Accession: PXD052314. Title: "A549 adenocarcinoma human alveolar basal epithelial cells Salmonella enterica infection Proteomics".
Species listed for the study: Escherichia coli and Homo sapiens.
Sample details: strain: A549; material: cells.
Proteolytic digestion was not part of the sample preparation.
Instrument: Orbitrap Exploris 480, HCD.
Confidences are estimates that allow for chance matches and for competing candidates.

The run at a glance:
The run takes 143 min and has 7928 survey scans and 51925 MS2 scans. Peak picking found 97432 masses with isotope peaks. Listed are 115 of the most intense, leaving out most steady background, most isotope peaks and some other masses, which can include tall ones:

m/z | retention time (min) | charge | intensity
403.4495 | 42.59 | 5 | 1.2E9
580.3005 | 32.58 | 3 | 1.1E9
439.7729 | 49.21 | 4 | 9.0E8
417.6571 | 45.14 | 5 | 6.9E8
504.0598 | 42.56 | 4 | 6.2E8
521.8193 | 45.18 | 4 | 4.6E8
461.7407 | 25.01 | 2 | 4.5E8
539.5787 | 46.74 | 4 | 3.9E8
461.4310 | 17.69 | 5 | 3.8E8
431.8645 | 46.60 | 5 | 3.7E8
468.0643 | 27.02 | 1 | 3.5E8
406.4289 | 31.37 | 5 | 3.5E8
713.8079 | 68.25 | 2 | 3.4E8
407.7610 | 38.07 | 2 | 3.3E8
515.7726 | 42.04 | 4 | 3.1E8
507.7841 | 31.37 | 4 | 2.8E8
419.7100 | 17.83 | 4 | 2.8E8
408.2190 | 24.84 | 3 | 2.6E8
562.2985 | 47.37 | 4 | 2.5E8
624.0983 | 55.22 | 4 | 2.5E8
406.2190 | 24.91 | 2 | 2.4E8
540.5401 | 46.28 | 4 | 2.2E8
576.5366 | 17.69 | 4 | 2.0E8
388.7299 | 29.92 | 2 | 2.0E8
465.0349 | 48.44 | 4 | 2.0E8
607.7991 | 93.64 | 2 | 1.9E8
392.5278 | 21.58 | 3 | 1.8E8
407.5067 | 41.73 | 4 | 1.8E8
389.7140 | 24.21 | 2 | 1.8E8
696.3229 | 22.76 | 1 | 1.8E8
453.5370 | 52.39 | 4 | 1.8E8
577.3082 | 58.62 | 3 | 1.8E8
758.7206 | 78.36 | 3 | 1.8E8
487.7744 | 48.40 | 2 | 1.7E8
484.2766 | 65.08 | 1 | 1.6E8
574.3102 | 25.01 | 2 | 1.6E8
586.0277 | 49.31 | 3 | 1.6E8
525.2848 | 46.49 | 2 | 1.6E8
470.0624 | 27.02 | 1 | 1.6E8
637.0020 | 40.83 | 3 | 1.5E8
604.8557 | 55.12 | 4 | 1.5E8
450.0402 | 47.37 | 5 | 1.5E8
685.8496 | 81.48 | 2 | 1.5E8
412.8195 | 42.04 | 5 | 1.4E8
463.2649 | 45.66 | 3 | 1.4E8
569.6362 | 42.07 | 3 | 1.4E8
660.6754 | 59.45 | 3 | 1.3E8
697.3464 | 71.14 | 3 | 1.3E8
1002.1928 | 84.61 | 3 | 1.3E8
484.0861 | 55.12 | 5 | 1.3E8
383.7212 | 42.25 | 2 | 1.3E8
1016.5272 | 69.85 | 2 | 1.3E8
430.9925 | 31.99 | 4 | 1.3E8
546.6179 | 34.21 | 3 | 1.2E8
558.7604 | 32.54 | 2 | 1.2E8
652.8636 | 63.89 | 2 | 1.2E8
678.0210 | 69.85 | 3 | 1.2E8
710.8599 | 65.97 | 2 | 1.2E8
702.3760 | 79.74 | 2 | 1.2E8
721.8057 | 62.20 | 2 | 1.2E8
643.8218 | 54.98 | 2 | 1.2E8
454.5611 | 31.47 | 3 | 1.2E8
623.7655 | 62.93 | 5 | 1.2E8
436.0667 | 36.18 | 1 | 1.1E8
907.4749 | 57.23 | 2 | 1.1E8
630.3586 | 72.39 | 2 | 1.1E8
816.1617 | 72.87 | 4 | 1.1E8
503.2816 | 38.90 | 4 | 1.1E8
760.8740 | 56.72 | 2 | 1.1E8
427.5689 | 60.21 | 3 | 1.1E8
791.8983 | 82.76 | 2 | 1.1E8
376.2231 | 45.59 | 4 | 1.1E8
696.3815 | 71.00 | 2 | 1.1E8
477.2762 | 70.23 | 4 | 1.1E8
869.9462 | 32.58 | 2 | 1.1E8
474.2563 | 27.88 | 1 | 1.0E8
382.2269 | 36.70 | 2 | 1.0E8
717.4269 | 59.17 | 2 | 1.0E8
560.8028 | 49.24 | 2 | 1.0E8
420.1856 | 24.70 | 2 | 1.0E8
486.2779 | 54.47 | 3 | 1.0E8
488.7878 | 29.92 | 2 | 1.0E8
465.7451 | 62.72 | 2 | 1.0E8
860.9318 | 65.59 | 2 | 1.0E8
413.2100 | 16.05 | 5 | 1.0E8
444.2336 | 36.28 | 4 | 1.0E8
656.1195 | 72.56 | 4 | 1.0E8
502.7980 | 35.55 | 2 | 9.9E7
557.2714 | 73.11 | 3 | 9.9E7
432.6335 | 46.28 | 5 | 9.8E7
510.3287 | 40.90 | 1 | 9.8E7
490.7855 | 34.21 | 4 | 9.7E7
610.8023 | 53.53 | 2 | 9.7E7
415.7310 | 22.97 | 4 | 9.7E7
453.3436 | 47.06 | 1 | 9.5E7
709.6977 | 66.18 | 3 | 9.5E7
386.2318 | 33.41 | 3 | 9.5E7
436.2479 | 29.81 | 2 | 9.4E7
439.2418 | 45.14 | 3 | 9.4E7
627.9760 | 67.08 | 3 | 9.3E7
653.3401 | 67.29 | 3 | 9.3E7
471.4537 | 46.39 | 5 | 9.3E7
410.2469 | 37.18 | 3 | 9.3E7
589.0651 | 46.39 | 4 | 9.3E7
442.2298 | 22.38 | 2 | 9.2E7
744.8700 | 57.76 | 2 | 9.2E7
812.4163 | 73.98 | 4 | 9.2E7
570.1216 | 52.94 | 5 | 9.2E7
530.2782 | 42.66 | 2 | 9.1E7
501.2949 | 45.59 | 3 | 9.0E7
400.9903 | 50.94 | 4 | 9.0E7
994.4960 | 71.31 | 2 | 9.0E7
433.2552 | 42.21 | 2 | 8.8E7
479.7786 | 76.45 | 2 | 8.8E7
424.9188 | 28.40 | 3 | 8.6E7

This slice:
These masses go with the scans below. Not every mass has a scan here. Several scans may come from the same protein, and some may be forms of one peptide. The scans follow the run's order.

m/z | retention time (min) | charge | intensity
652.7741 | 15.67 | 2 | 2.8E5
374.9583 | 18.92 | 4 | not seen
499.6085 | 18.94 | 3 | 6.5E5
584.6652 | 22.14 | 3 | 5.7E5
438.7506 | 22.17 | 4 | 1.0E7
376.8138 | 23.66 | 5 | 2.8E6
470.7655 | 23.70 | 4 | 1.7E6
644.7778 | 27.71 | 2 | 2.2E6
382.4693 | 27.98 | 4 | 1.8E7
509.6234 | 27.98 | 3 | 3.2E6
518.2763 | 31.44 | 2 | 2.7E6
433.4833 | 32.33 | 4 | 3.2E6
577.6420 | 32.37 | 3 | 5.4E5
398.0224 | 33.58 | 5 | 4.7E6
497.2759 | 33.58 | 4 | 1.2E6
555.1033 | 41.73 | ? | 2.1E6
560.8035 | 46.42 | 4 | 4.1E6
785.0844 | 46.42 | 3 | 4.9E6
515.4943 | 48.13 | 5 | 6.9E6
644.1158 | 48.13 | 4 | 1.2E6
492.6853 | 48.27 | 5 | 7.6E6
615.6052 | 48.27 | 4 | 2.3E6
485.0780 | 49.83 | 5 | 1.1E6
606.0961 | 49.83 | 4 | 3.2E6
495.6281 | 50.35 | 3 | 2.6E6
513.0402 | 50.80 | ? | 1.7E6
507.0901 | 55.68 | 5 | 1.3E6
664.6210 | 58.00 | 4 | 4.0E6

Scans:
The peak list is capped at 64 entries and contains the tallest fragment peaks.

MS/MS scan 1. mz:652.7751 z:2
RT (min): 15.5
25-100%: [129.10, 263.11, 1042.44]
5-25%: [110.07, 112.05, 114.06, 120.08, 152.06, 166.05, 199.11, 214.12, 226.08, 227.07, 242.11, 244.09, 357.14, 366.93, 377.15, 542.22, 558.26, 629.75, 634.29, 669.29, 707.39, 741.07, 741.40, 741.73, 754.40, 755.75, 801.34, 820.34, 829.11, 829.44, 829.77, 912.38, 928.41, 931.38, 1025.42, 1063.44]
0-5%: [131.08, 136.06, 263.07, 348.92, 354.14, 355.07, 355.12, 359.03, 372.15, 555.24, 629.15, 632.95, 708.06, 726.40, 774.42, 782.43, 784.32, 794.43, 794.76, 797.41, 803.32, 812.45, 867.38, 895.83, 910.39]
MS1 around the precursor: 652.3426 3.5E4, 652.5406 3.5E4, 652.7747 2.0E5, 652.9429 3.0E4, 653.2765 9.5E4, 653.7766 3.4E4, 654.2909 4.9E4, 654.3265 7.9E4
Marked peaks:
ion	m/z
y1+ +M[Oxidation]	166.05
y2+ +P	263.11
y3+ +N	377.15
y5+ +KE	634.29
y7+ +GE	820.34
y9+ +DQ	1063.44
b1+ +[Acetyl]-A	114.06
b2+ +Q	242.11
b3+ +D	357.14
b5+ +QG	542.22
b8+ +EKE	928.41
b9+ +N	1042.44
y2-CH4SO+	199.11
y7-NH3+	803.32
y8-NH3+	931.38
b8-H2O+	910.39
b9-NH3+	1025.42
a2+	214.12
int. QD	244.09
int. QDQ	372.15
Assignment: [Acetyl]-AQDQGEKENPM[Oxidation]
Confidence in the match: 0.99
From: Large ribosomal subunit protein uL5 (RPL11, P62913)

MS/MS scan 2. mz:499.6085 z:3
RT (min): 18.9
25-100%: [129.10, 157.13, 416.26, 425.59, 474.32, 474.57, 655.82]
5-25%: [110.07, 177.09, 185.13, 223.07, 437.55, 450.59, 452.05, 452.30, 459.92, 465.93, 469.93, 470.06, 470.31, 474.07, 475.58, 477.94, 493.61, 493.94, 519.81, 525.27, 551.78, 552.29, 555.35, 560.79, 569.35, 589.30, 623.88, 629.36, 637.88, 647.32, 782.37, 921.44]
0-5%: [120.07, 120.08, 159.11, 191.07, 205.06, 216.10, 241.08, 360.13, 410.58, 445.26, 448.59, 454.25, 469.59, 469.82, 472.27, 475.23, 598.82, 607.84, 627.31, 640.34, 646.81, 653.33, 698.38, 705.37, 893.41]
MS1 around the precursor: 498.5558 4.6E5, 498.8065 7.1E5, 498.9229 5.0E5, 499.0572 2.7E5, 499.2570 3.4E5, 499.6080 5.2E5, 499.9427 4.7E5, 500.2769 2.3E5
Marked peaks:
ion	m/z
y1+ +T	120.07
y2+ +C	223.07
y3+ +H	360.13
b9++	519.81
b10++ +V	569.35
b11++ +H	637.88
y2-H2O+	205.06
b11-NH3++	629.36
parent-H2O+++	493.61
parent-NH3+++	493.94
immonium H	110.07
Assignment: GIRRNEKIAVHCT
Confidence in the match: 0.90
From: Large ribosomal subunit protein uL5 (RPL11, P62913)

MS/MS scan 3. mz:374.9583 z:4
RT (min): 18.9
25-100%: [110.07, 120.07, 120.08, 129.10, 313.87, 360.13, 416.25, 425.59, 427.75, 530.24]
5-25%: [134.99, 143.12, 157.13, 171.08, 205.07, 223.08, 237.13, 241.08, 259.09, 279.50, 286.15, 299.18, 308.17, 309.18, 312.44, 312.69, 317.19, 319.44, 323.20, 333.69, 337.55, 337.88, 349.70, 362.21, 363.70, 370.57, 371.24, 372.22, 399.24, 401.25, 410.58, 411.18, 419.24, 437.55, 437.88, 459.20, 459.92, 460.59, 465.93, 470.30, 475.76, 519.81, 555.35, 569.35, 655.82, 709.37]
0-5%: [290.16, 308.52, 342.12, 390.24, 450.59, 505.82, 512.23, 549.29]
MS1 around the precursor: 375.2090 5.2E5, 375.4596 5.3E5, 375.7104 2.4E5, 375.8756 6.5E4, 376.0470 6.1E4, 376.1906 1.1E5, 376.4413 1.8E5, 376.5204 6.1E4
The same neutral mass as scan 2, in a different charge state and at about the same time. The peaks in common include that scan's b9++, b10++, y1+, y2+ and y3+.
Marked peaks:
ion	m/z
y1+ +T	120.07
y2+ +C	223.08
y3+ +H	360.13
y4+ +V	459.20
y5+ +A	530.24
b5++	299.18
b6++ +E	363.70
b7++ +K	427.75
b8+++ +I	323.20
b9++ +A	519.81
b10++ +V	569.35
b11+++ +H	425.59
b12+++ +C	459.92
y2-H2O+	205.07
y3-H2O+	342.12
y5-H2O+	512.23
b6-NH3+	709.37
b7-NH3++	419.24
a2+	143.12
int. VH	237.13
int. HC	241.08
int. AVH	308.17
int. AVHC	411.18
immonium H	110.07
Assignment: GIRRNEKIAVHCT
Confidence in the match: 0.99
From: Large ribosomal subunit protein uL5 (RPL11, P62913)

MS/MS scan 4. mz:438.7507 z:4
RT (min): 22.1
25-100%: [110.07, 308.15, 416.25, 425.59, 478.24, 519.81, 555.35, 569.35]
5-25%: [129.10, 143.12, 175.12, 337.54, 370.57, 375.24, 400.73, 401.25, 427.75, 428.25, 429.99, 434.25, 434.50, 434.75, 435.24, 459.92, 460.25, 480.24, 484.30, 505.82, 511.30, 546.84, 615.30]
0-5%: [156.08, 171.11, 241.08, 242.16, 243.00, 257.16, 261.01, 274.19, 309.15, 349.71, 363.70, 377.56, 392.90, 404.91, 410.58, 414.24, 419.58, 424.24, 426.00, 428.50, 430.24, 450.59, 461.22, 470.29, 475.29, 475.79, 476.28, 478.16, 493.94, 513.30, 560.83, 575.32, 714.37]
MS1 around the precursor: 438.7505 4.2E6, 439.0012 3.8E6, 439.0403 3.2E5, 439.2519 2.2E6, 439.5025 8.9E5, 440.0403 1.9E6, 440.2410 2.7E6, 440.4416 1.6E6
Against scan 3, this peptide measures about 255.17 Da heavier. Recurring here: that scan's b6++, b7++, b9++, b10++, b11+++ and b12+++. Shifted by that mass: that scan's y1+ to 375.24 (y3+ here), y2+ to 478.24 (y4+ here), y3+ to 615.30 (y5+ here), y4+ to 714.37 (y6+ here).
Marked peaks:
ion	m/z
y1+ +R	175.12
y2+ +V	274.19
y3+ +T	375.24
y4+ +C	478.24
y5+ +H	615.30
y5++	308.15
y6+ +V	714.37
b2+ +GI	171.11
b4++ +RR	242.16
b6++ +NE	363.70
b7++ +K	427.75
b8++ +I	484.30
b9++ +A	519.81
b10++ +V	569.35
b11+++ +H	425.59
b12+++ +C	459.92
y2-NH3+	257.16
b8-H2O++	475.29
b9-NH3++	511.30
b10-NH3++	560.83
a2+	143.12
parent-H2O++++	434.25
parent-NH3++++	434.50
int. HC	241.08
immonium H	110.07
parent-NH3++++ 13C	434.75
b12+++ 13C	460.25
Assignment: GIRRNEKIAVHCTVR
Confidence in the match: 0.99
From: Large ribosomal subunit protein uL5 (RPL11, P62913)

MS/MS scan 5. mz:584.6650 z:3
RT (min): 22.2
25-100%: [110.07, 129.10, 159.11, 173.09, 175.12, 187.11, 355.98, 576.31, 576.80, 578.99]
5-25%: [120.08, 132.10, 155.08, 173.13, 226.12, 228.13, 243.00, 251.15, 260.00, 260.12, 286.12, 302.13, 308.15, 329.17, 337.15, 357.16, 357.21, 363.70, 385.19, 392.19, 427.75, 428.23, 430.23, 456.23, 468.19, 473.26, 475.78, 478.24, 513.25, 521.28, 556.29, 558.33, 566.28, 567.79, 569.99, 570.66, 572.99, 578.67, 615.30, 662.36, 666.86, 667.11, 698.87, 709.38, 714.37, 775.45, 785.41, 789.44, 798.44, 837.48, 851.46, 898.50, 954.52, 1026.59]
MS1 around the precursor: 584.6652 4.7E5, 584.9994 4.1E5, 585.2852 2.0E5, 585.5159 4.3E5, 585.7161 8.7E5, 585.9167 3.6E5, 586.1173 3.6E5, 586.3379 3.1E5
Same neutral mass as scan 4, in a different charge state and at about the same time. Shared peaks include scan 4's b6++, b7++, y1+, y4+, y5+, y5++ and y6+.
Marked peaks:
ion	m/z
y1+ +R	175.12
y4+ +CTV	478.24
y5+ +H	615.30
y5++	308.15
y6+ +V	714.37
y7+ +A	785.41
y8+ +I	898.50
y9+ +K	1026.59
b6++	363.70
b7++ +K	427.75
b14++	789.44
b6-NH3+	709.38
b7-NH3+	837.48
b8-NH3++	475.78
parent-H2O+++	578.67
parent-NH3+++	578.99
int. RRNE	556.29
immonium H	110.07
Assignment: GIRRNEKIAVHCTVR
Confidence in the match: 0.99
From: Large ribosomal subunit protein uL5 (RPL11, P62913)

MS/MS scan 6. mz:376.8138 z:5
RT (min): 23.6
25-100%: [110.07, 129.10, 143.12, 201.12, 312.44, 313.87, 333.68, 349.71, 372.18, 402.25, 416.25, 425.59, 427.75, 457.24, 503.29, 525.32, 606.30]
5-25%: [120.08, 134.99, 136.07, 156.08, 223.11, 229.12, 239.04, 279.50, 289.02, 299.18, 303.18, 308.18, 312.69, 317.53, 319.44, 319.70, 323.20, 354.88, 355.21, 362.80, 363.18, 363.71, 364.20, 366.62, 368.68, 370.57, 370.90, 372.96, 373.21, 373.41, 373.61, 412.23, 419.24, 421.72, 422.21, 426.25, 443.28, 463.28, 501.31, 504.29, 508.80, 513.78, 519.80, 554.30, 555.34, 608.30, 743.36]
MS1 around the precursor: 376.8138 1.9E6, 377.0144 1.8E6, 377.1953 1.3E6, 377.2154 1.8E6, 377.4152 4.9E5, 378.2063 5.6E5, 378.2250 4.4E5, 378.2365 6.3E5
Relative to scan 4, the neutral mass is about 128.06 Da heavier. The peaks in common include scan 4's b6++, b7++, b9++ and b11+++. Moved by the same mass: that scan's y1+ to 303.18 (y3+ here), y2+ to 402.25 (y4+ here), y3+ to 503.29 (y5+ here), y4+ to 606.30 (y6+ here), y5+ to 743.36 (y7+ here).
Marked peaks:
ion	m/z
y3+ +RGA	303.18
y4+ +V	402.25
y5+ +T	503.29
y6+ +C	606.30
y7+ +H	743.36
y8++ +V	421.72
y9++ +A	457.24
y10++ +I	513.78
b5++	299.18
b6++ +E	363.71
b7++ +K	427.75
b8+++ +I	323.20
b9++ +A	519.80
b11+++ +VH	425.59
y7-H2O++	363.18
b7-NH3++	419.24
a2+	143.12
parent-H2O^5	373.21
parent-NH3^5	373.41
int. TV	201.12
immonium H	110.07
parent-NH3^5 13C	373.61
Assignment: GIRRNEKIAVHCTVRGA
Confidence in the match: 0.99
From: Large ribosomal subunit protein uL5 (RPL11, P62913)

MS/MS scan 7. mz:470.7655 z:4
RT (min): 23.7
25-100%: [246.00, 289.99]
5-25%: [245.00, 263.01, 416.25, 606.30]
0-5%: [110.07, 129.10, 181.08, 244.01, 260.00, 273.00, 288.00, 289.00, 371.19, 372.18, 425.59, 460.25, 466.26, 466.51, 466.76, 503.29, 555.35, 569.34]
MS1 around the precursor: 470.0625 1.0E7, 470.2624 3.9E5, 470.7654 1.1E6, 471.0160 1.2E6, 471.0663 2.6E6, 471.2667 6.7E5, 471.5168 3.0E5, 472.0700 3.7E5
The same neutral mass as scan 6, at another charge and at about the same time. Shared peaks include scan 6's b11+++, y5+ and y6+.
Marked peaks:
ion	m/z
y5+	503.29
y6+ +C	606.30
y7++ +H	372.18
b10++	569.34
b11+++ +H	425.59
parent-H2O++++	466.26
parent-NH3++++	466.51
immonium H	110.07
parent-NH3++++ 13C	466.76
Assignment: GIRRNEKIAVHCTVRGA
Confidence in the match: 0.60
From: Large ribosomal subunit protein uL5 (RPL11, P62913), if the peptide is right

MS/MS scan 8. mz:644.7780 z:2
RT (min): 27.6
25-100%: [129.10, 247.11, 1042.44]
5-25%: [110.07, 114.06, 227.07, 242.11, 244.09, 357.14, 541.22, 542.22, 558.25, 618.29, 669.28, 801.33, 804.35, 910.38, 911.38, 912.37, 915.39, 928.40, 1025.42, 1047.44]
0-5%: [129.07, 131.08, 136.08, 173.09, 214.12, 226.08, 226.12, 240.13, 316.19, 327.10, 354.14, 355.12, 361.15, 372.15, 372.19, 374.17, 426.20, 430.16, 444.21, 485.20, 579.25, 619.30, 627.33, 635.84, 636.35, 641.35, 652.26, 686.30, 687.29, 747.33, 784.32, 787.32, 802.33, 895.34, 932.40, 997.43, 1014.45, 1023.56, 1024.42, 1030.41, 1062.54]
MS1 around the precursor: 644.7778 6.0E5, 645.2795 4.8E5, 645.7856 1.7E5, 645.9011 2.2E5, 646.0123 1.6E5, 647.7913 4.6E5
Relative to scan 1, the neutral mass is about 15.99 Da lighter. Shared peaks include that scan's b1+, b2+, b3+, b5+, b8+ and b9+. Shifted by that mass: that scan's y2+ to 247.11, y3+ to 361.15, y5+ to 618.29, y7+ to 804.35, y9+ to 1047.44.
Marked peaks:
ion	m/z
y2+ +PM	247.11
y3+ +N	361.15
y5+ +KE	618.29
y6+ +E	747.33
y6++	374.17
y7+ +G	804.35
y8+ +Q	932.40
y9+ +D	1047.44
b1+ +[Acetyl]-A	114.06
b2+ +Q	242.11
b3+ +D	357.14
b4+ +Q	485.20
b5+ +G	542.22
b8+ +EKE	928.40
b9+ +N	1042.44
y7-NH3+	787.32
y8-NH3+	915.39
y9-NH3+	1030.41
y10-H2O++	579.25
b8-H2O+	910.38
b9-NH3+	1025.42
a2+	214.12
a9+	1014.45
int. QD	244.09
int. KEN	372.19
int. DQGE	430.16
int. GEKE	444.21
b8-H2O+ 13C	911.38
Assignment: [Acetyl]-AQDQGEKENPM
Confidence in the match: 0.99
From: Large ribosomal subunit protein uL5 (RPL11, P62913)

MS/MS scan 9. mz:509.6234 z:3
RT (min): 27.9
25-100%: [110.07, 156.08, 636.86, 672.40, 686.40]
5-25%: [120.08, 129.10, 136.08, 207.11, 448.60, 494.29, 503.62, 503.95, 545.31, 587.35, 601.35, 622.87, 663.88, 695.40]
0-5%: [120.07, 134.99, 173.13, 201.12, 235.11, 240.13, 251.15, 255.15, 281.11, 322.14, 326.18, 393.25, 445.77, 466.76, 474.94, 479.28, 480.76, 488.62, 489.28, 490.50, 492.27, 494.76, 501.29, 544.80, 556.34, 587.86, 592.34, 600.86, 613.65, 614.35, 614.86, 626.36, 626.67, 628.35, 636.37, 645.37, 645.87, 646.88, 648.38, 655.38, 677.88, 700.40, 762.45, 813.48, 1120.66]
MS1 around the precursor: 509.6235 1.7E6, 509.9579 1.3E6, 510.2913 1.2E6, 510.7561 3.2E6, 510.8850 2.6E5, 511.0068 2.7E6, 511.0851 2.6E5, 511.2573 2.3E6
Marked peaks:
ion	m/z
y1+ +H	156.08
y2+ +V	255.15
y3+ +A	326.18
y11++	646.88
b2+ +SF	235.11
b8++	480.76
b9++ +K	544.80
b10++ +I	601.35
b11++ +A	636.86
b12++ +V	686.40
b10-H2O++	592.34
b11-NH3++	628.35
b12-NH3++	677.88
a2+	207.11
parent-H2O+++	503.62
parent-NH3+++	503.95
immonium H	110.07
immonium F	120.08
b9++ 13C	545.31
Assignment: SFGIRRNEKIAVH
Confidence in the match: 0.99
From: Large ribosomal subunit protein uL5 (RPL11, P62913)

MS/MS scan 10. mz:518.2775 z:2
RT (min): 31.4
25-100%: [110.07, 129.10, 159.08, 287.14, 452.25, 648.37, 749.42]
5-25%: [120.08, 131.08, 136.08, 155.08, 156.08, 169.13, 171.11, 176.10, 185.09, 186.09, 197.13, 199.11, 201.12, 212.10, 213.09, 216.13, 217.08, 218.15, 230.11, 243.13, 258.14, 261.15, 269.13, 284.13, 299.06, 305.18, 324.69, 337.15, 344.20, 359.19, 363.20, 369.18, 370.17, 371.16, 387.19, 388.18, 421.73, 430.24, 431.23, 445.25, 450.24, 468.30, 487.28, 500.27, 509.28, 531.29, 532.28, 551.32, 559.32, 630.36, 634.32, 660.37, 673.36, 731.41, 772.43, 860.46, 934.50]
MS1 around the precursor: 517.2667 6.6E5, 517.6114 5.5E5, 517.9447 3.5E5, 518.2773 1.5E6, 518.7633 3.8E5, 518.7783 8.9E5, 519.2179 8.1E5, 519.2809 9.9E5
Marked peaks:
ion	m/z
y2+ +KA	218.15
y3+ +S	305.18
y4+ +F	452.25
y5+ +V	551.32
y6+ +P	648.37
y6++	324.69
y7+ +T	749.42
y9+ +GQ	934.50
b2+ +TG	159.08
b3+ +Q	287.14
b4+ +T	388.18
y2-NH3+	201.12
y6-H2O+	630.36
y7-H2O+	731.41
y8-NH3+	860.46
y8-H2O++	430.24
b3-H2O+	269.13
b4-H2O+	370.17
b4-NH3+	371.16
a2+	131.08
parent-H2O++	509.28
int. PV-CO	169.13
int. TP-CO	171.11
int. GQ	186.09
int. PV	197.13
int. TP	199.11
int. QT-H2O	212.10
int. SK	216.13
int. QT	230.11
int. PVF	344.20
int. FSK	363.20
int. PVFS	431.23
int. TPVF	445.25
int. PVFSK	559.32
immonium F	120.08
Assignment: TGQTPVFSKA
Confidence in the match: 0.99
From: Large ribosomal subunit protein uL5 (RPL11, P62913)

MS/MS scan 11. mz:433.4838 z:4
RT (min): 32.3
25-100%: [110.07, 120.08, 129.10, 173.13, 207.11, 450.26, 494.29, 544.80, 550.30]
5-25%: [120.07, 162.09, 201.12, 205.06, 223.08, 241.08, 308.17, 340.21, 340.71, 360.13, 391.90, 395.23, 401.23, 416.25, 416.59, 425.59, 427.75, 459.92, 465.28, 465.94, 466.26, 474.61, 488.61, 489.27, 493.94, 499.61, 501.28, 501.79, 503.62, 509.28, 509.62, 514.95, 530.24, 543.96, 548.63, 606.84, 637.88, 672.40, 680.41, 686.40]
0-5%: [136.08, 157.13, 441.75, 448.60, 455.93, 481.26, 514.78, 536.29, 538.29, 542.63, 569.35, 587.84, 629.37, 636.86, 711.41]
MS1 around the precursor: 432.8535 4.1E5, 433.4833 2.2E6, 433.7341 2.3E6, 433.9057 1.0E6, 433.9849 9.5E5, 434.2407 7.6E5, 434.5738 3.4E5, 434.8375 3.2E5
Against scan 9, this peptide measures about 204.06 Da heavier. Shared peaks include that scan's b9++, b11++ and b12++. Shifted by that mass: that scan's y1+ to 360.13 (y3+ here), y3+ to 530.24 (y5+ here).
Marked peaks:
ion	m/z
y1+ +T	120.07
y2+ +C	223.08
y3+ +H	360.13
y5+ +AV	530.24
y13+++	499.61
y14+++ +F	548.63
b9++	544.80
b10+++ +I	401.23
b11++ +A	636.86
b12++ +V	686.40
b13+++ +H	503.62
y2-H2O+	205.06
b9-NH3++	536.29
a2+	207.11
int. AVH	308.17
immonium H	110.07
immonium F	120.08
Assignment: SFGIRRNEKIAVHCT
Confidence in the match: 0.99
From: Large ribosomal subunit protein uL5 (RPL11, P62913)

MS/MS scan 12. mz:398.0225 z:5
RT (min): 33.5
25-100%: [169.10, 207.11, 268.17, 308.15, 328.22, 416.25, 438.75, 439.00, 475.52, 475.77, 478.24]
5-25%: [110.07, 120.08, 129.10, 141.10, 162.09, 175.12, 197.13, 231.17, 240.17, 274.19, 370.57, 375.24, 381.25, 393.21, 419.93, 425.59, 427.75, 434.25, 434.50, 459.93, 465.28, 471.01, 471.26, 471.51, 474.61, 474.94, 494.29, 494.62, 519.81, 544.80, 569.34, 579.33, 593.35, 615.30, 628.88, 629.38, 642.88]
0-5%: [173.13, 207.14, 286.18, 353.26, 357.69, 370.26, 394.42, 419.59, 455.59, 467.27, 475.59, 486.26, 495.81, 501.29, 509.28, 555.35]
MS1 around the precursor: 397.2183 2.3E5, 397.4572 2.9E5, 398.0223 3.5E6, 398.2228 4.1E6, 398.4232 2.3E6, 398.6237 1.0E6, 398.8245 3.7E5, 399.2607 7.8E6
Compared with scan 4, the neutral mass is about 234.10 Da heavier. The peaks in common include scan 4's y1+, y2+, y3+, y4+, y5+ and y5++. Shifted by that mass, divided by the ion's charge: scan 4's b7++ to 544.80 (b9++ here).
Marked peaks:
ion	m/z
y1+ +R	175.12
y2+ +V	274.19
y3+ +T	375.24
y4+ +C	478.24
y5+ +H	615.30
y5++	308.15
y6++ +V	357.69
y7++ +A	393.21
b9++	544.80
a2+	207.11
parent-H2O^5	394.42
immonium H	110.07
immonium F	120.08
Assignment: SFGIRRNEKIAVHCTVR
Confidence in the match: 0.99
From: Large ribosomal subunit protein uL5 (RPL11, P62913)

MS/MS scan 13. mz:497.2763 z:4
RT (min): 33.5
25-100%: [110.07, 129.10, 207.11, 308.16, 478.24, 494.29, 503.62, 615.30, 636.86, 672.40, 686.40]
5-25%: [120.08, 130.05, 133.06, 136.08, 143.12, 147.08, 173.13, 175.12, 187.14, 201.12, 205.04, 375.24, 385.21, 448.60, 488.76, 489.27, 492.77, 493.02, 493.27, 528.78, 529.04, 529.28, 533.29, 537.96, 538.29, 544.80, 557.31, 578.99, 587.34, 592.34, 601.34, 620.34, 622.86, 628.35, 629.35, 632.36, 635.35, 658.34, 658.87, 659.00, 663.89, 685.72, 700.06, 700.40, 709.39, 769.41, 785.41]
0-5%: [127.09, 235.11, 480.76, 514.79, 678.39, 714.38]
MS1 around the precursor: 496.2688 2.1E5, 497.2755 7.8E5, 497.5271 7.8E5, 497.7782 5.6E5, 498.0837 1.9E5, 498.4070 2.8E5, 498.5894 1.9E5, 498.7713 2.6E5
Same neutral mass as scan 12, at another charge and at about the same time. Recurring here: scan 12's b9++, y1+, y3+, y4+, y5+ and y5++.
Marked peaks:
ion	m/z
y1+ +R	175.12
y3+ +TV	375.24
y4+ +C	478.24
y5+ +H	615.30
y5++	308.16
y6+ +V	714.38
y7+ +A	785.41
b2+ +SF	235.11
b8++	480.76
b9++ +K	544.80
b10++ +I	601.34
b11++ +A	636.86
b12++ +V	686.40
b13+++ +H	503.62
b14+++ +C	537.96
b10-H2O++	592.34
b11-NH3++	628.35
a2+	207.11
parent-H2O++++	492.77
parent-NH3++++	493.02
int. TV-CO	173.13
int. TV	201.12
immonium H	110.07
immonium F	120.08
parent-NH3++++ 13C	493.27
b14+++ 13C	538.29
Assignment: SFGIRRNEKIAVHCTVR
Confidence in the match: 0.99
From: Large ribosomal subunit protein uL5 (RPL11, P62913)

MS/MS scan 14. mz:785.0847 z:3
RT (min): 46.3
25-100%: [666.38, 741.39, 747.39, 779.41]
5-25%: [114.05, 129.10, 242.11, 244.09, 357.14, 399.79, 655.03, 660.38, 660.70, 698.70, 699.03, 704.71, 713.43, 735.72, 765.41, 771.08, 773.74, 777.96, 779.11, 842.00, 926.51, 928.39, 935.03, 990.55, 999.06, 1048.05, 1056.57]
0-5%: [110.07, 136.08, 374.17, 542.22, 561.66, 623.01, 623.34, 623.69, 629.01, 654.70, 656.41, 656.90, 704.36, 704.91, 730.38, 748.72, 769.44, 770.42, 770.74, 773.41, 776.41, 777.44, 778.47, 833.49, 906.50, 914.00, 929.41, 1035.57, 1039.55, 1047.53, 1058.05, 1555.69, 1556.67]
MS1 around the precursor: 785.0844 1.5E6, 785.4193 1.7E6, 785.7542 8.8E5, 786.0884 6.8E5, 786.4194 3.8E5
Against scan 8, the neutral mass is about 1064.69 Da heavier. Recurring here: that scan's b1+, b2+, b3+, b5+ and b8+. Moved by the same mass, divided by the ion's charge: that scan's y6++ to 906.50 (y14++ here).
Marked peaks:
ion	m/z
y6++	399.79
y10++	656.41
y11++ +N	713.43
y12++ +E	777.96
y13++ +K	842.00
y14++ +E	906.50
y15++ +G	935.03
y16++ +Q	999.06
y16+++	666.38
y17++ +D	1056.57
b1+ +[Acetyl]-A	114.05
b2+ +Q	242.11
b3+ +D	357.14
b5+ +QG	542.22
b8+ +EKE	928.39
b13+	1555.69
b17++	1047.53
y11-NH3++	704.91
y12-NH3++	769.44
y13-NH3++	833.49
y15-NH3++	926.51
y16-NH3++	990.55
y17-NH3++	1048.05
parent-NH3+++	779.41
int. QD	244.09
Assignment: [Acetyl]-AQDQGEKENPMRELRIRKL
Confidence in the match: 0.99
From: Large ribosomal subunit protein uL5 (RPL11, P62913)

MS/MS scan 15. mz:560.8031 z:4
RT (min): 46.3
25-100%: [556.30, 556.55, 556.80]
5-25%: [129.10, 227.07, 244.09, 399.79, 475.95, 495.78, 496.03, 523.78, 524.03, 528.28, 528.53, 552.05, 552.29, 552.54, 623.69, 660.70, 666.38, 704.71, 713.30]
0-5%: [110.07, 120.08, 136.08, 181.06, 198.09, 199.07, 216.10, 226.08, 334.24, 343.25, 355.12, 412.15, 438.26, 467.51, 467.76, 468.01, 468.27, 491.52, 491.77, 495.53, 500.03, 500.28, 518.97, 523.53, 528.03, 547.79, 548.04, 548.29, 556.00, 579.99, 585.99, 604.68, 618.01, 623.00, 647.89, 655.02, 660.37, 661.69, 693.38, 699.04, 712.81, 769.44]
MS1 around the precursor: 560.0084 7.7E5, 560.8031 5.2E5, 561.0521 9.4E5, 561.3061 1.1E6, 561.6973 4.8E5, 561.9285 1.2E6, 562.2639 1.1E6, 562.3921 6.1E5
Compared with scan 14, the neutral mass is about 113.05 Da lighter. Recurring here: that scan's y6++ and y16+++. Moved by the same mass: scan 14's b3+ to 244.09 (b2+ here).
Marked peaks:
ion	m/z
y5++	343.25
y6++ +L	399.79
y11+++	475.95
y12+++ +E	518.97
y14+++ +EK	604.68
y15+++ +G	623.69
y16+++ +Q	666.38
y16++++	500.03
y17+++ +D	704.71
b2+ +QD	244.09
y10-NH3++	647.89
y12-NH3++	769.44
b2-H2O+	226.08
b2-NH3+	227.07
b3-NH3+	355.12
b4-NH3+	412.15
b12-H2O++	712.81
b12-NH3++	713.30
a2+	216.10
parent-H2O++++	556.30
parent-NH3++++	556.55
y16++++ 13C	500.28
parent-NH3++++ 13C	556.80
Assignment: QDQGEKENPMRELRIRKL
Confidence in the match: 0.90
From: Large ribosomal subunit protein uL5 (RPL11, P62913)

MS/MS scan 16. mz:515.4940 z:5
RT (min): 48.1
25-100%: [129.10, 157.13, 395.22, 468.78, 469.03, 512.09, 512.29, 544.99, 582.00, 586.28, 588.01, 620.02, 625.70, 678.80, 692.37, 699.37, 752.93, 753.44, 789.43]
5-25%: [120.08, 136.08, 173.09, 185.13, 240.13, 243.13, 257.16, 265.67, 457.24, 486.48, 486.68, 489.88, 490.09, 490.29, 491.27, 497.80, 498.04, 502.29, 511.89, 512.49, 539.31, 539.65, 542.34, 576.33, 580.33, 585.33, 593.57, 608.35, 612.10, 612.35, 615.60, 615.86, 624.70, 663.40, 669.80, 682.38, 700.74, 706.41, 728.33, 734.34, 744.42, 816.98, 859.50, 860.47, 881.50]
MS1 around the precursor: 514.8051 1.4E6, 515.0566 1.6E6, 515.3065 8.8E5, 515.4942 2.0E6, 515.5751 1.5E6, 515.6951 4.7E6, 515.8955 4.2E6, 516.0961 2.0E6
Marked peaks:
ion	m/z
y4++	265.67
y12++	752.93
y12+++	502.29
y13++ +K	816.98
y13+++	544.99
y14++ +E	881.50
y14+++	588.01
y15+++ +L	625.70
y16+++ +I	663.40
y17+++ +E	706.41
y20^5 +KAE	489.88
b3+ +GAK	257.16
b5+ +AE	457.24
b6+ +E	586.28
b7+ +I	699.37
y12-NH3++	744.42
b3-NH3+	240.13
b3-H2O++	120.08
parent-H2O^5	511.89
parent-NH3^5	512.09
immonium Y	136.08
y20^5 13C	490.09
y20^5 13C2	490.29
parent-NH3^5 13C	512.29
parent-NH3^5 13C2	512.49
y12++ 13C	753.44
Assignment: GAKAEEILEKGLKVREYELRKN
Confidence in the match: 0.90
From: Large ribosomal subunit protein uL5 (RPL11, P62913)

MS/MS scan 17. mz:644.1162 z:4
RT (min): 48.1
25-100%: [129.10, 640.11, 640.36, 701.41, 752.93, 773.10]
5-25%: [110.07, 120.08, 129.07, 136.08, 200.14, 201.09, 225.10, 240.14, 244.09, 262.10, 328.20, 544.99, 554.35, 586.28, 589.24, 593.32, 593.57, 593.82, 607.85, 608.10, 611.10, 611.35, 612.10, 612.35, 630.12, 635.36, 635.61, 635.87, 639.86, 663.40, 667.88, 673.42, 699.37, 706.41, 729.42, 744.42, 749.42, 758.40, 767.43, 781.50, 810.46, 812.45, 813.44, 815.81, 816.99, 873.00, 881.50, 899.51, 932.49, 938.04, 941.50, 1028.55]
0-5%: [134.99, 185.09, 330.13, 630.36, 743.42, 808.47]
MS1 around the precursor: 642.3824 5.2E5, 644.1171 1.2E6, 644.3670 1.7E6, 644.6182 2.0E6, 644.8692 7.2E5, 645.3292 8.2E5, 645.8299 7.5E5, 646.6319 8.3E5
Same neutral mass as scan 16, in a different charge state and at about the same time. Shared peaks include that scan's b6+, b7+, y12++, y13++, y13+++, y14++, y16+++ and y17+++.
Marked peaks:
ion	m/z
y10++	667.88
y12++ +GL	752.93
y13++ +K	816.99
y13+++	544.99
y14++ +E	881.50
y15++ +L	938.04
y16+++ +I	663.40
y17+++ +E	706.41
y18+++ +E	749.42
y19+++ +A	773.10
y20+++ +K	815.81
y20++++	612.10
b2+ +GA	129.07
b4+ +KA	328.20
b6+ +EE	586.28
b7+ +I	699.37
b8+ +L	812.45
b9+ +E	941.50
y12-NH3++	744.42
y13-NH3++	808.47
y14-NH3++	873.00
b3-NH3+	240.14
b3-H2O++	120.08
parent-NH3++++	639.86
int. AEE	330.13
immonium Y	136.08
y20++++ 13C	612.35
parent-NH3++++ 13C	640.11
parent-NH3++++ 13C2	640.36
Assignment: GAKAEEILEKGLKVREYELRKN
Confidence in the match: 0.90
From: Large ribosomal subunit protein uL5 (RPL11, P62913)

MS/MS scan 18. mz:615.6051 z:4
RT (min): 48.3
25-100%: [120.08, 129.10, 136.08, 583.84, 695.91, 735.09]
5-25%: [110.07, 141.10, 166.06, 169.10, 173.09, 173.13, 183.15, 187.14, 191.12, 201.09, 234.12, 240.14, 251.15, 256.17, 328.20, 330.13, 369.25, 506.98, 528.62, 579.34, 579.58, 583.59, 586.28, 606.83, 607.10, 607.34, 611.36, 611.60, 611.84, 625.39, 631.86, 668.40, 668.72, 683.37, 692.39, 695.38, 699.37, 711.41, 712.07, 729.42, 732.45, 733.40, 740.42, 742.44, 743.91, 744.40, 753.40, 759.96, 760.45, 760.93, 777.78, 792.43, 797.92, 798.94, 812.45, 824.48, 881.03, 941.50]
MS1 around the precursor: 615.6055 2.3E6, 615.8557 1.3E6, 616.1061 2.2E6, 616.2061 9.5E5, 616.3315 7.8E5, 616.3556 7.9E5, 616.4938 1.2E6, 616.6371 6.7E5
Relative to scan 16, the neutral mass is about 114.04 Da lighter. Shared peaks include that scan's b6+ and b7+. Moved by the same mass, divided by the ion's charge: that scan's y12++ to 695.91 (y11++ here), y13++ to 759.96 (y12++ here), y13+++ to 506.98 (y12+++ here), y14++ to 824.48 (y13++ here), y16+++ to 625.39 (y15+++ here).
Marked peaks:
ion	m/z
y11++	695.91
y12++ +K	759.96
y12+++	506.98
y13++ +E	824.48
y14++ +L	881.03
y15+++ +I	625.39
y16+++ +E	668.40
y17+++ +E	711.41
y18+++ +A	735.09
y19+++ +K	777.78
b4+	328.20
b6+ +EE	586.28
b7+ +I	699.37
b8+ +L	812.45
b9+ +E	941.50
y1-H2O+	129.10
b3-NH3+	240.14
b3-H2O++	120.08
b12-NH3++	611.84
parent-NH3++++	611.36
int. AEE	330.13
immonium Y	136.08
parent-NH3++++ 13C	611.60
Assignment: GAKAEEILEKGLKVREYELRK
Confidence in the match: 0.90
From: Large ribosomal subunit protein uL5 (RPL11, P62913)

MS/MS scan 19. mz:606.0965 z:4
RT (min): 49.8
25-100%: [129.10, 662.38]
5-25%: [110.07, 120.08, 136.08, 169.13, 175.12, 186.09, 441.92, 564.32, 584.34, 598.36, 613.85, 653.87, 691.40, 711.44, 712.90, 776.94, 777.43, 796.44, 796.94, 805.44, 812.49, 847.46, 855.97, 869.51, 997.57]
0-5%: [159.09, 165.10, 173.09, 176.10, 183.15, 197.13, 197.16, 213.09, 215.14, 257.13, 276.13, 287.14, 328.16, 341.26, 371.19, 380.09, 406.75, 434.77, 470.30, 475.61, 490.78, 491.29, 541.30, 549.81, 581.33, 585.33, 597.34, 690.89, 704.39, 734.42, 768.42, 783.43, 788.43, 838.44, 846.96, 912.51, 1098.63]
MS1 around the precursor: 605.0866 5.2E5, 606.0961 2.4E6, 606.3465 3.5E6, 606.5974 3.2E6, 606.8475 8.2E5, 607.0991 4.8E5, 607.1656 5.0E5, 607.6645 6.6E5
Marked peaks:
ion	m/z
y1+ +R	175.12
y8++	490.78
y9++ +F	564.32
y10++ +V	613.85
y11++ +P	662.38
y11+++	441.92
y12++ +T	712.90
y12+++	475.61
y13++ +Q	776.94
y14++ +G	805.44
y15++ +T	855.97
y16++ +L	912.51
b3+ +KVL	341.26
b4+ +E	470.30
b5+ +Q	598.36
b6+ +L	711.44
b7+ +T	812.49
b7++	406.75
b8+ +G	869.51
b9+ +Q	997.57
b10++ +T	549.81
y11-NH3++	653.87
y12-NH3++	704.39
y13-NH3++	768.42
y14-H2O++	796.44
y14-NH3++	796.94
y15-H2O++	846.96
y15-NH3++	847.46
b5-NH3+	581.33
b10-NH3++	541.30
int. PV-CO	169.13
int. GQ	186.09
int. PV	197.13
int. LT	215.14
int. TGQ	287.14
int. LEQ	371.19
immonium F	120.08
immonium Y	136.08
y13++ 13C	777.43
Assignment: KVLEQLTGQTPVFSKARYTVR
Confidence in the match: 0.99
From: Large ribosomal subunit protein uL5 (RPL11, P62913)

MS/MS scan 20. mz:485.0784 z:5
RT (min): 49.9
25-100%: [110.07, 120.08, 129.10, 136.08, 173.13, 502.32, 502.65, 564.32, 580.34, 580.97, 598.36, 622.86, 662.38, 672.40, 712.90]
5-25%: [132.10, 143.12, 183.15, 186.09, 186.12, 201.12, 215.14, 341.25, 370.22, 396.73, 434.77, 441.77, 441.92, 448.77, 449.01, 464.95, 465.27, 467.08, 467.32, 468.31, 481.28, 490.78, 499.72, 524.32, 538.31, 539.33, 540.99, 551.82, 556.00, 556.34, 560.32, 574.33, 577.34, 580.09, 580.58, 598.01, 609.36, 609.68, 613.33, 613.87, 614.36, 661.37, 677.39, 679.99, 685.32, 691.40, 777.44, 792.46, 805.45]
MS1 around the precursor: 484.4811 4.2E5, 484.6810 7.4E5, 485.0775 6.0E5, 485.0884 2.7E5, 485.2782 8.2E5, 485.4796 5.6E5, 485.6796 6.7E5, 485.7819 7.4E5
Same neutral mass as scan 19, in a different charge state and at about the same time. Recurring here: scan 19's b5+, y8++, y9++, y11++, y11+++, y12++ and y14++.
Marked peaks:
ion	m/z
y8++	490.78
y9++ +F	564.32
y11++ +PV	662.38
y11+++	441.92
y12++ +T	712.90
y14++ +GQ	805.45
b5+	598.36
b5-H2O+	580.34
immonium F	120.08
immonium Y	136.08
Assignment: KVLEQLTGQTPVFSKARYTVR
Confidence in the match: 0.90
From: Large ribosomal subunit protein uL5 (RPL11, P62913)

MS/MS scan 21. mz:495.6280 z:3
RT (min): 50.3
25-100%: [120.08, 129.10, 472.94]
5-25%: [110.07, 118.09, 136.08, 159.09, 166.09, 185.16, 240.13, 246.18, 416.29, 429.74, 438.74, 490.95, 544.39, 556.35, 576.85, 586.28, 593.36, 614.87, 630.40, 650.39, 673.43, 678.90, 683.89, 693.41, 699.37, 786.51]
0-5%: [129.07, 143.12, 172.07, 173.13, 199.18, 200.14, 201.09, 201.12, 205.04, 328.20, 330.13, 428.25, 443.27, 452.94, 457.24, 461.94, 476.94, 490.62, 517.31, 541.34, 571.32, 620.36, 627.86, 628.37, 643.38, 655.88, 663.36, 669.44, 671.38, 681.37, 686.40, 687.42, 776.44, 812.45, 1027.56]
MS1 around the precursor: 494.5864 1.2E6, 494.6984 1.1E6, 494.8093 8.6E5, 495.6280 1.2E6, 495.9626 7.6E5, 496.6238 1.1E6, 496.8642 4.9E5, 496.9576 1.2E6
Relative to scan 18, this peptide measures about 974.53 Da lighter. Shared peaks include scan 18's b4+, b6+, b7+ and b8+. Shifted by that mass, divided by the ion's charge: scan 18's y19+++ to 452.94 (y12+++ here).
Marked peaks:
ion	m/z
y1+ +V	118.09
y2+ +K	246.18
y4+ +GL	416.29
y5+ +K	544.39
y6+ +E	673.43
y7+ +L	786.51
y11++	614.87
y12++ +K	678.90
y12+++	452.94
b2+ +GA	129.07
b4+ +KA	328.20
b5+ +E	457.24
b6+ +E	586.28
b7+ +I	699.37
b8+ +L	812.45
b3-NH3+	240.13
b3-H2O++	120.08
int. AEE	330.13
int. LEKG	428.25
Assignment: GAKAEEILEKGLKV
Confidence in the match: 0.99
From: Large ribosomal subunit protein uL5 (RPL11, P62913)

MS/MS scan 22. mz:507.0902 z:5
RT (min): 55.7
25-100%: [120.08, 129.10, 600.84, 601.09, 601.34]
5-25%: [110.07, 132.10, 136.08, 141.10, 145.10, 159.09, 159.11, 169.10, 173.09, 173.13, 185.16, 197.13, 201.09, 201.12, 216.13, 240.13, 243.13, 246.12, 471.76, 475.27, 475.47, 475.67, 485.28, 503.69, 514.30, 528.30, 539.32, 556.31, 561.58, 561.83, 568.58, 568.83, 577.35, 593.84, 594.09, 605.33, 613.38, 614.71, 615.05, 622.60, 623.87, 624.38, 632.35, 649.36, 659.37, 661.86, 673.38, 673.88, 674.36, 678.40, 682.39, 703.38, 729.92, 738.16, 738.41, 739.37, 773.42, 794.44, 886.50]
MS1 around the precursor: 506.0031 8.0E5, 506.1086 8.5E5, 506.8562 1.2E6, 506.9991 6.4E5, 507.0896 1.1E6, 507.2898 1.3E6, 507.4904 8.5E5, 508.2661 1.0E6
Marked peaks:
ion	m/z
y1+ +L	132.10
y11++	682.39
b2+ +TV	201.12
b5+ +RGA	485.28
b6+ +K	613.38
b9++ +AEE	471.76
b10++ +I	528.30
b12++ +LE	649.36
y2-H2O+	243.13
y11-H2O++	673.38
y12-H2O++	729.92
a2+	173.13
immonium Y	136.08
y11-H2O++ 13C	673.88
Assignment: TVRGAKAEEILEKGLKVREYEL
Confidence in the match: 0.90
From: Large ribosomal subunit protein uL5 (RPL11, P62913)

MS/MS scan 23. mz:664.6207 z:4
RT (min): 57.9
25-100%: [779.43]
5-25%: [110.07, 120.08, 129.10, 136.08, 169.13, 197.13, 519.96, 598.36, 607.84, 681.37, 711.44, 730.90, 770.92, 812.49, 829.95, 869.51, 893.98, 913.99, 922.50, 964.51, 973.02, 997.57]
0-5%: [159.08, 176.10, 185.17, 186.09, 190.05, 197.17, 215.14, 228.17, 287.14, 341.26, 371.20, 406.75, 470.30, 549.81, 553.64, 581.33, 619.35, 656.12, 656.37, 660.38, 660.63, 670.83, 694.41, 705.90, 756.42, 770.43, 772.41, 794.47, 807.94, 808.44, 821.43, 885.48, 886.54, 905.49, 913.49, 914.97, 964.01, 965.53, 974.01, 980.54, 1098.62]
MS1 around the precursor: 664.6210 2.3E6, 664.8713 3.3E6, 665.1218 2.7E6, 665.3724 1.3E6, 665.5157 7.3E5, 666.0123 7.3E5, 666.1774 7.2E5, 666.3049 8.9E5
Against scan 19, this peptide measures about 234.10 Da heavier. Recurring here: scan 19's b4+, b5+, b6+, b7+, b7++, b8+, b9+ and b10++. Shifted by that mass, divided by the ion's charge: scan 19's y8++ to 607.84 (y10++ here), y9++ to 681.37 (y11++ here), y10++ to 730.90 (y12++ here), y11++ to 779.43 (y13++ here), y11+++ to 519.96 (y13+++ here).
Marked peaks:
ion	m/z
y10++	607.84
y11++ +F	681.37
y12++ +V	730.90
y13++ +P	779.43
y13+++	519.96
y14++ +T	829.95
y14+++	553.64
y15++ +Q	893.98
y16++ +G	922.50
y17++ +T	973.02
b2+ +KV	228.17
b3+ +L	341.26
b4+ +E	470.30
b5+ +Q	598.36
b6+ +L	711.44
b7+ +T	812.49
b7++	406.75
b8+ +G	869.51
b9+ +Q	997.57
b10+ +T	1098.62
b10++	549.81
y13-H2O++	770.43
y13-NH3++	770.92
y15-NH3++	885.48
y16-H2O++	913.49
y16-NH3++	913.99
y17-H2O++	964.01
y17-NH3++	964.51
b5-NH3+	581.33
b6-NH3+	694.41
b7-H2O+	794.47
b9-NH3+	980.54
int. TG	159.08
int. PV-CO	169.13
int. GQ	186.09
int. PV	197.13
int. LT	215.14
int. TGQ	287.14
immonium F	120.08
immonium Y	136.08
Assignment: KVLEQLTGQTPVFSKARYTVRSF
Confidence in the match: 0.99
From: Large ribosomal subunit protein uL5 (RPL11, P62913)

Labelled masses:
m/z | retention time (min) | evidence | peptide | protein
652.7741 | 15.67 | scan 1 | [Acetyl]-AQDQGEKENPM[Oxidation] | RPL11
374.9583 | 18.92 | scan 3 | GIRRNEKIAVHCT | RPL11
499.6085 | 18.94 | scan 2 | GIRRNEKIAVHCT | RPL11
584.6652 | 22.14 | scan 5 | GIRRNEKIAVHCTVR | RPL11
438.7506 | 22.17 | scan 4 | GIRRNEKIAVHCTVR | RPL11
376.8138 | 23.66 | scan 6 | GIRRNEKIAVHCTVRGA | RPL11
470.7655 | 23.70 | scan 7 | GIRRNEKIAVHCTVRGA (uncertain) | RPL11, if the peptide is right
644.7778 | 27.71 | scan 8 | [Acetyl]-AQDQGEKENPM | RPL11
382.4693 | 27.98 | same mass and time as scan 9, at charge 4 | SFGIRRNEKIAVH | RPL11
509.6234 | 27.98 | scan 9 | SFGIRRNEKIAVH | RPL11
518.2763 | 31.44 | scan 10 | TGQTPVFSKA | RPL11
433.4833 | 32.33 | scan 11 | SFGIRRNEKIAVHCT | RPL11
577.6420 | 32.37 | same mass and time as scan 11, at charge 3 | SFGIRRNEKIAVHCT | RPL11
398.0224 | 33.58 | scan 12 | SFGIRRNEKIAVHCTVR | RPL11
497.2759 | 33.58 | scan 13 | SFGIRRNEKIAVHCTVR | RPL11
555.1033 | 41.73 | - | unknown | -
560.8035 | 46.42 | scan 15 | QDQGEKENPMRELRIRKL | RPL11
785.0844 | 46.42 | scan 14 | [Acetyl]-AQDQGEKENPMRELRIRKL | RPL11
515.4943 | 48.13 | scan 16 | GAKAEEILEKGLKVREYELRKN | RPL11
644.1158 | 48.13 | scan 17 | GAKAEEILEKGLKVREYELRKN | RPL11
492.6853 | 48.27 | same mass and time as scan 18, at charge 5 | GAKAEEILEKGLKVREYELRK | RPL11
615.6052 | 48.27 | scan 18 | GAKAEEILEKGLKVREYELRK | RPL11
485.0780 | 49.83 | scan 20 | KVLEQLTGQTPVFSKARYTVR | RPL11
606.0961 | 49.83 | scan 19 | KVLEQLTGQTPVFSKARYTVR | RPL11
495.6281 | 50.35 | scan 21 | GAKAEEILEKGLKV | RPL11
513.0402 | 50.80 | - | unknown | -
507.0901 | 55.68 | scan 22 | TVRGAKAEEILEKGLKVREYEL | RPL11
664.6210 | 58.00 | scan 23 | KVLEQLTGQTPVFSKARYTVRSF | RPL11

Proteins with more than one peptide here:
- Scans 1, 2, 3, 4, 5, 6, 8, 9, 10, 11, 12, 13, 14, 15, 16, 17, 18, 19, 20, 21, 22 and 23: 16 peptides of Large ribosomal subunit protein uL5 (RPL11, P62913). These scans cover residues 2-20 and 38-97 of its 178 residues. Scan 7 may belong here too.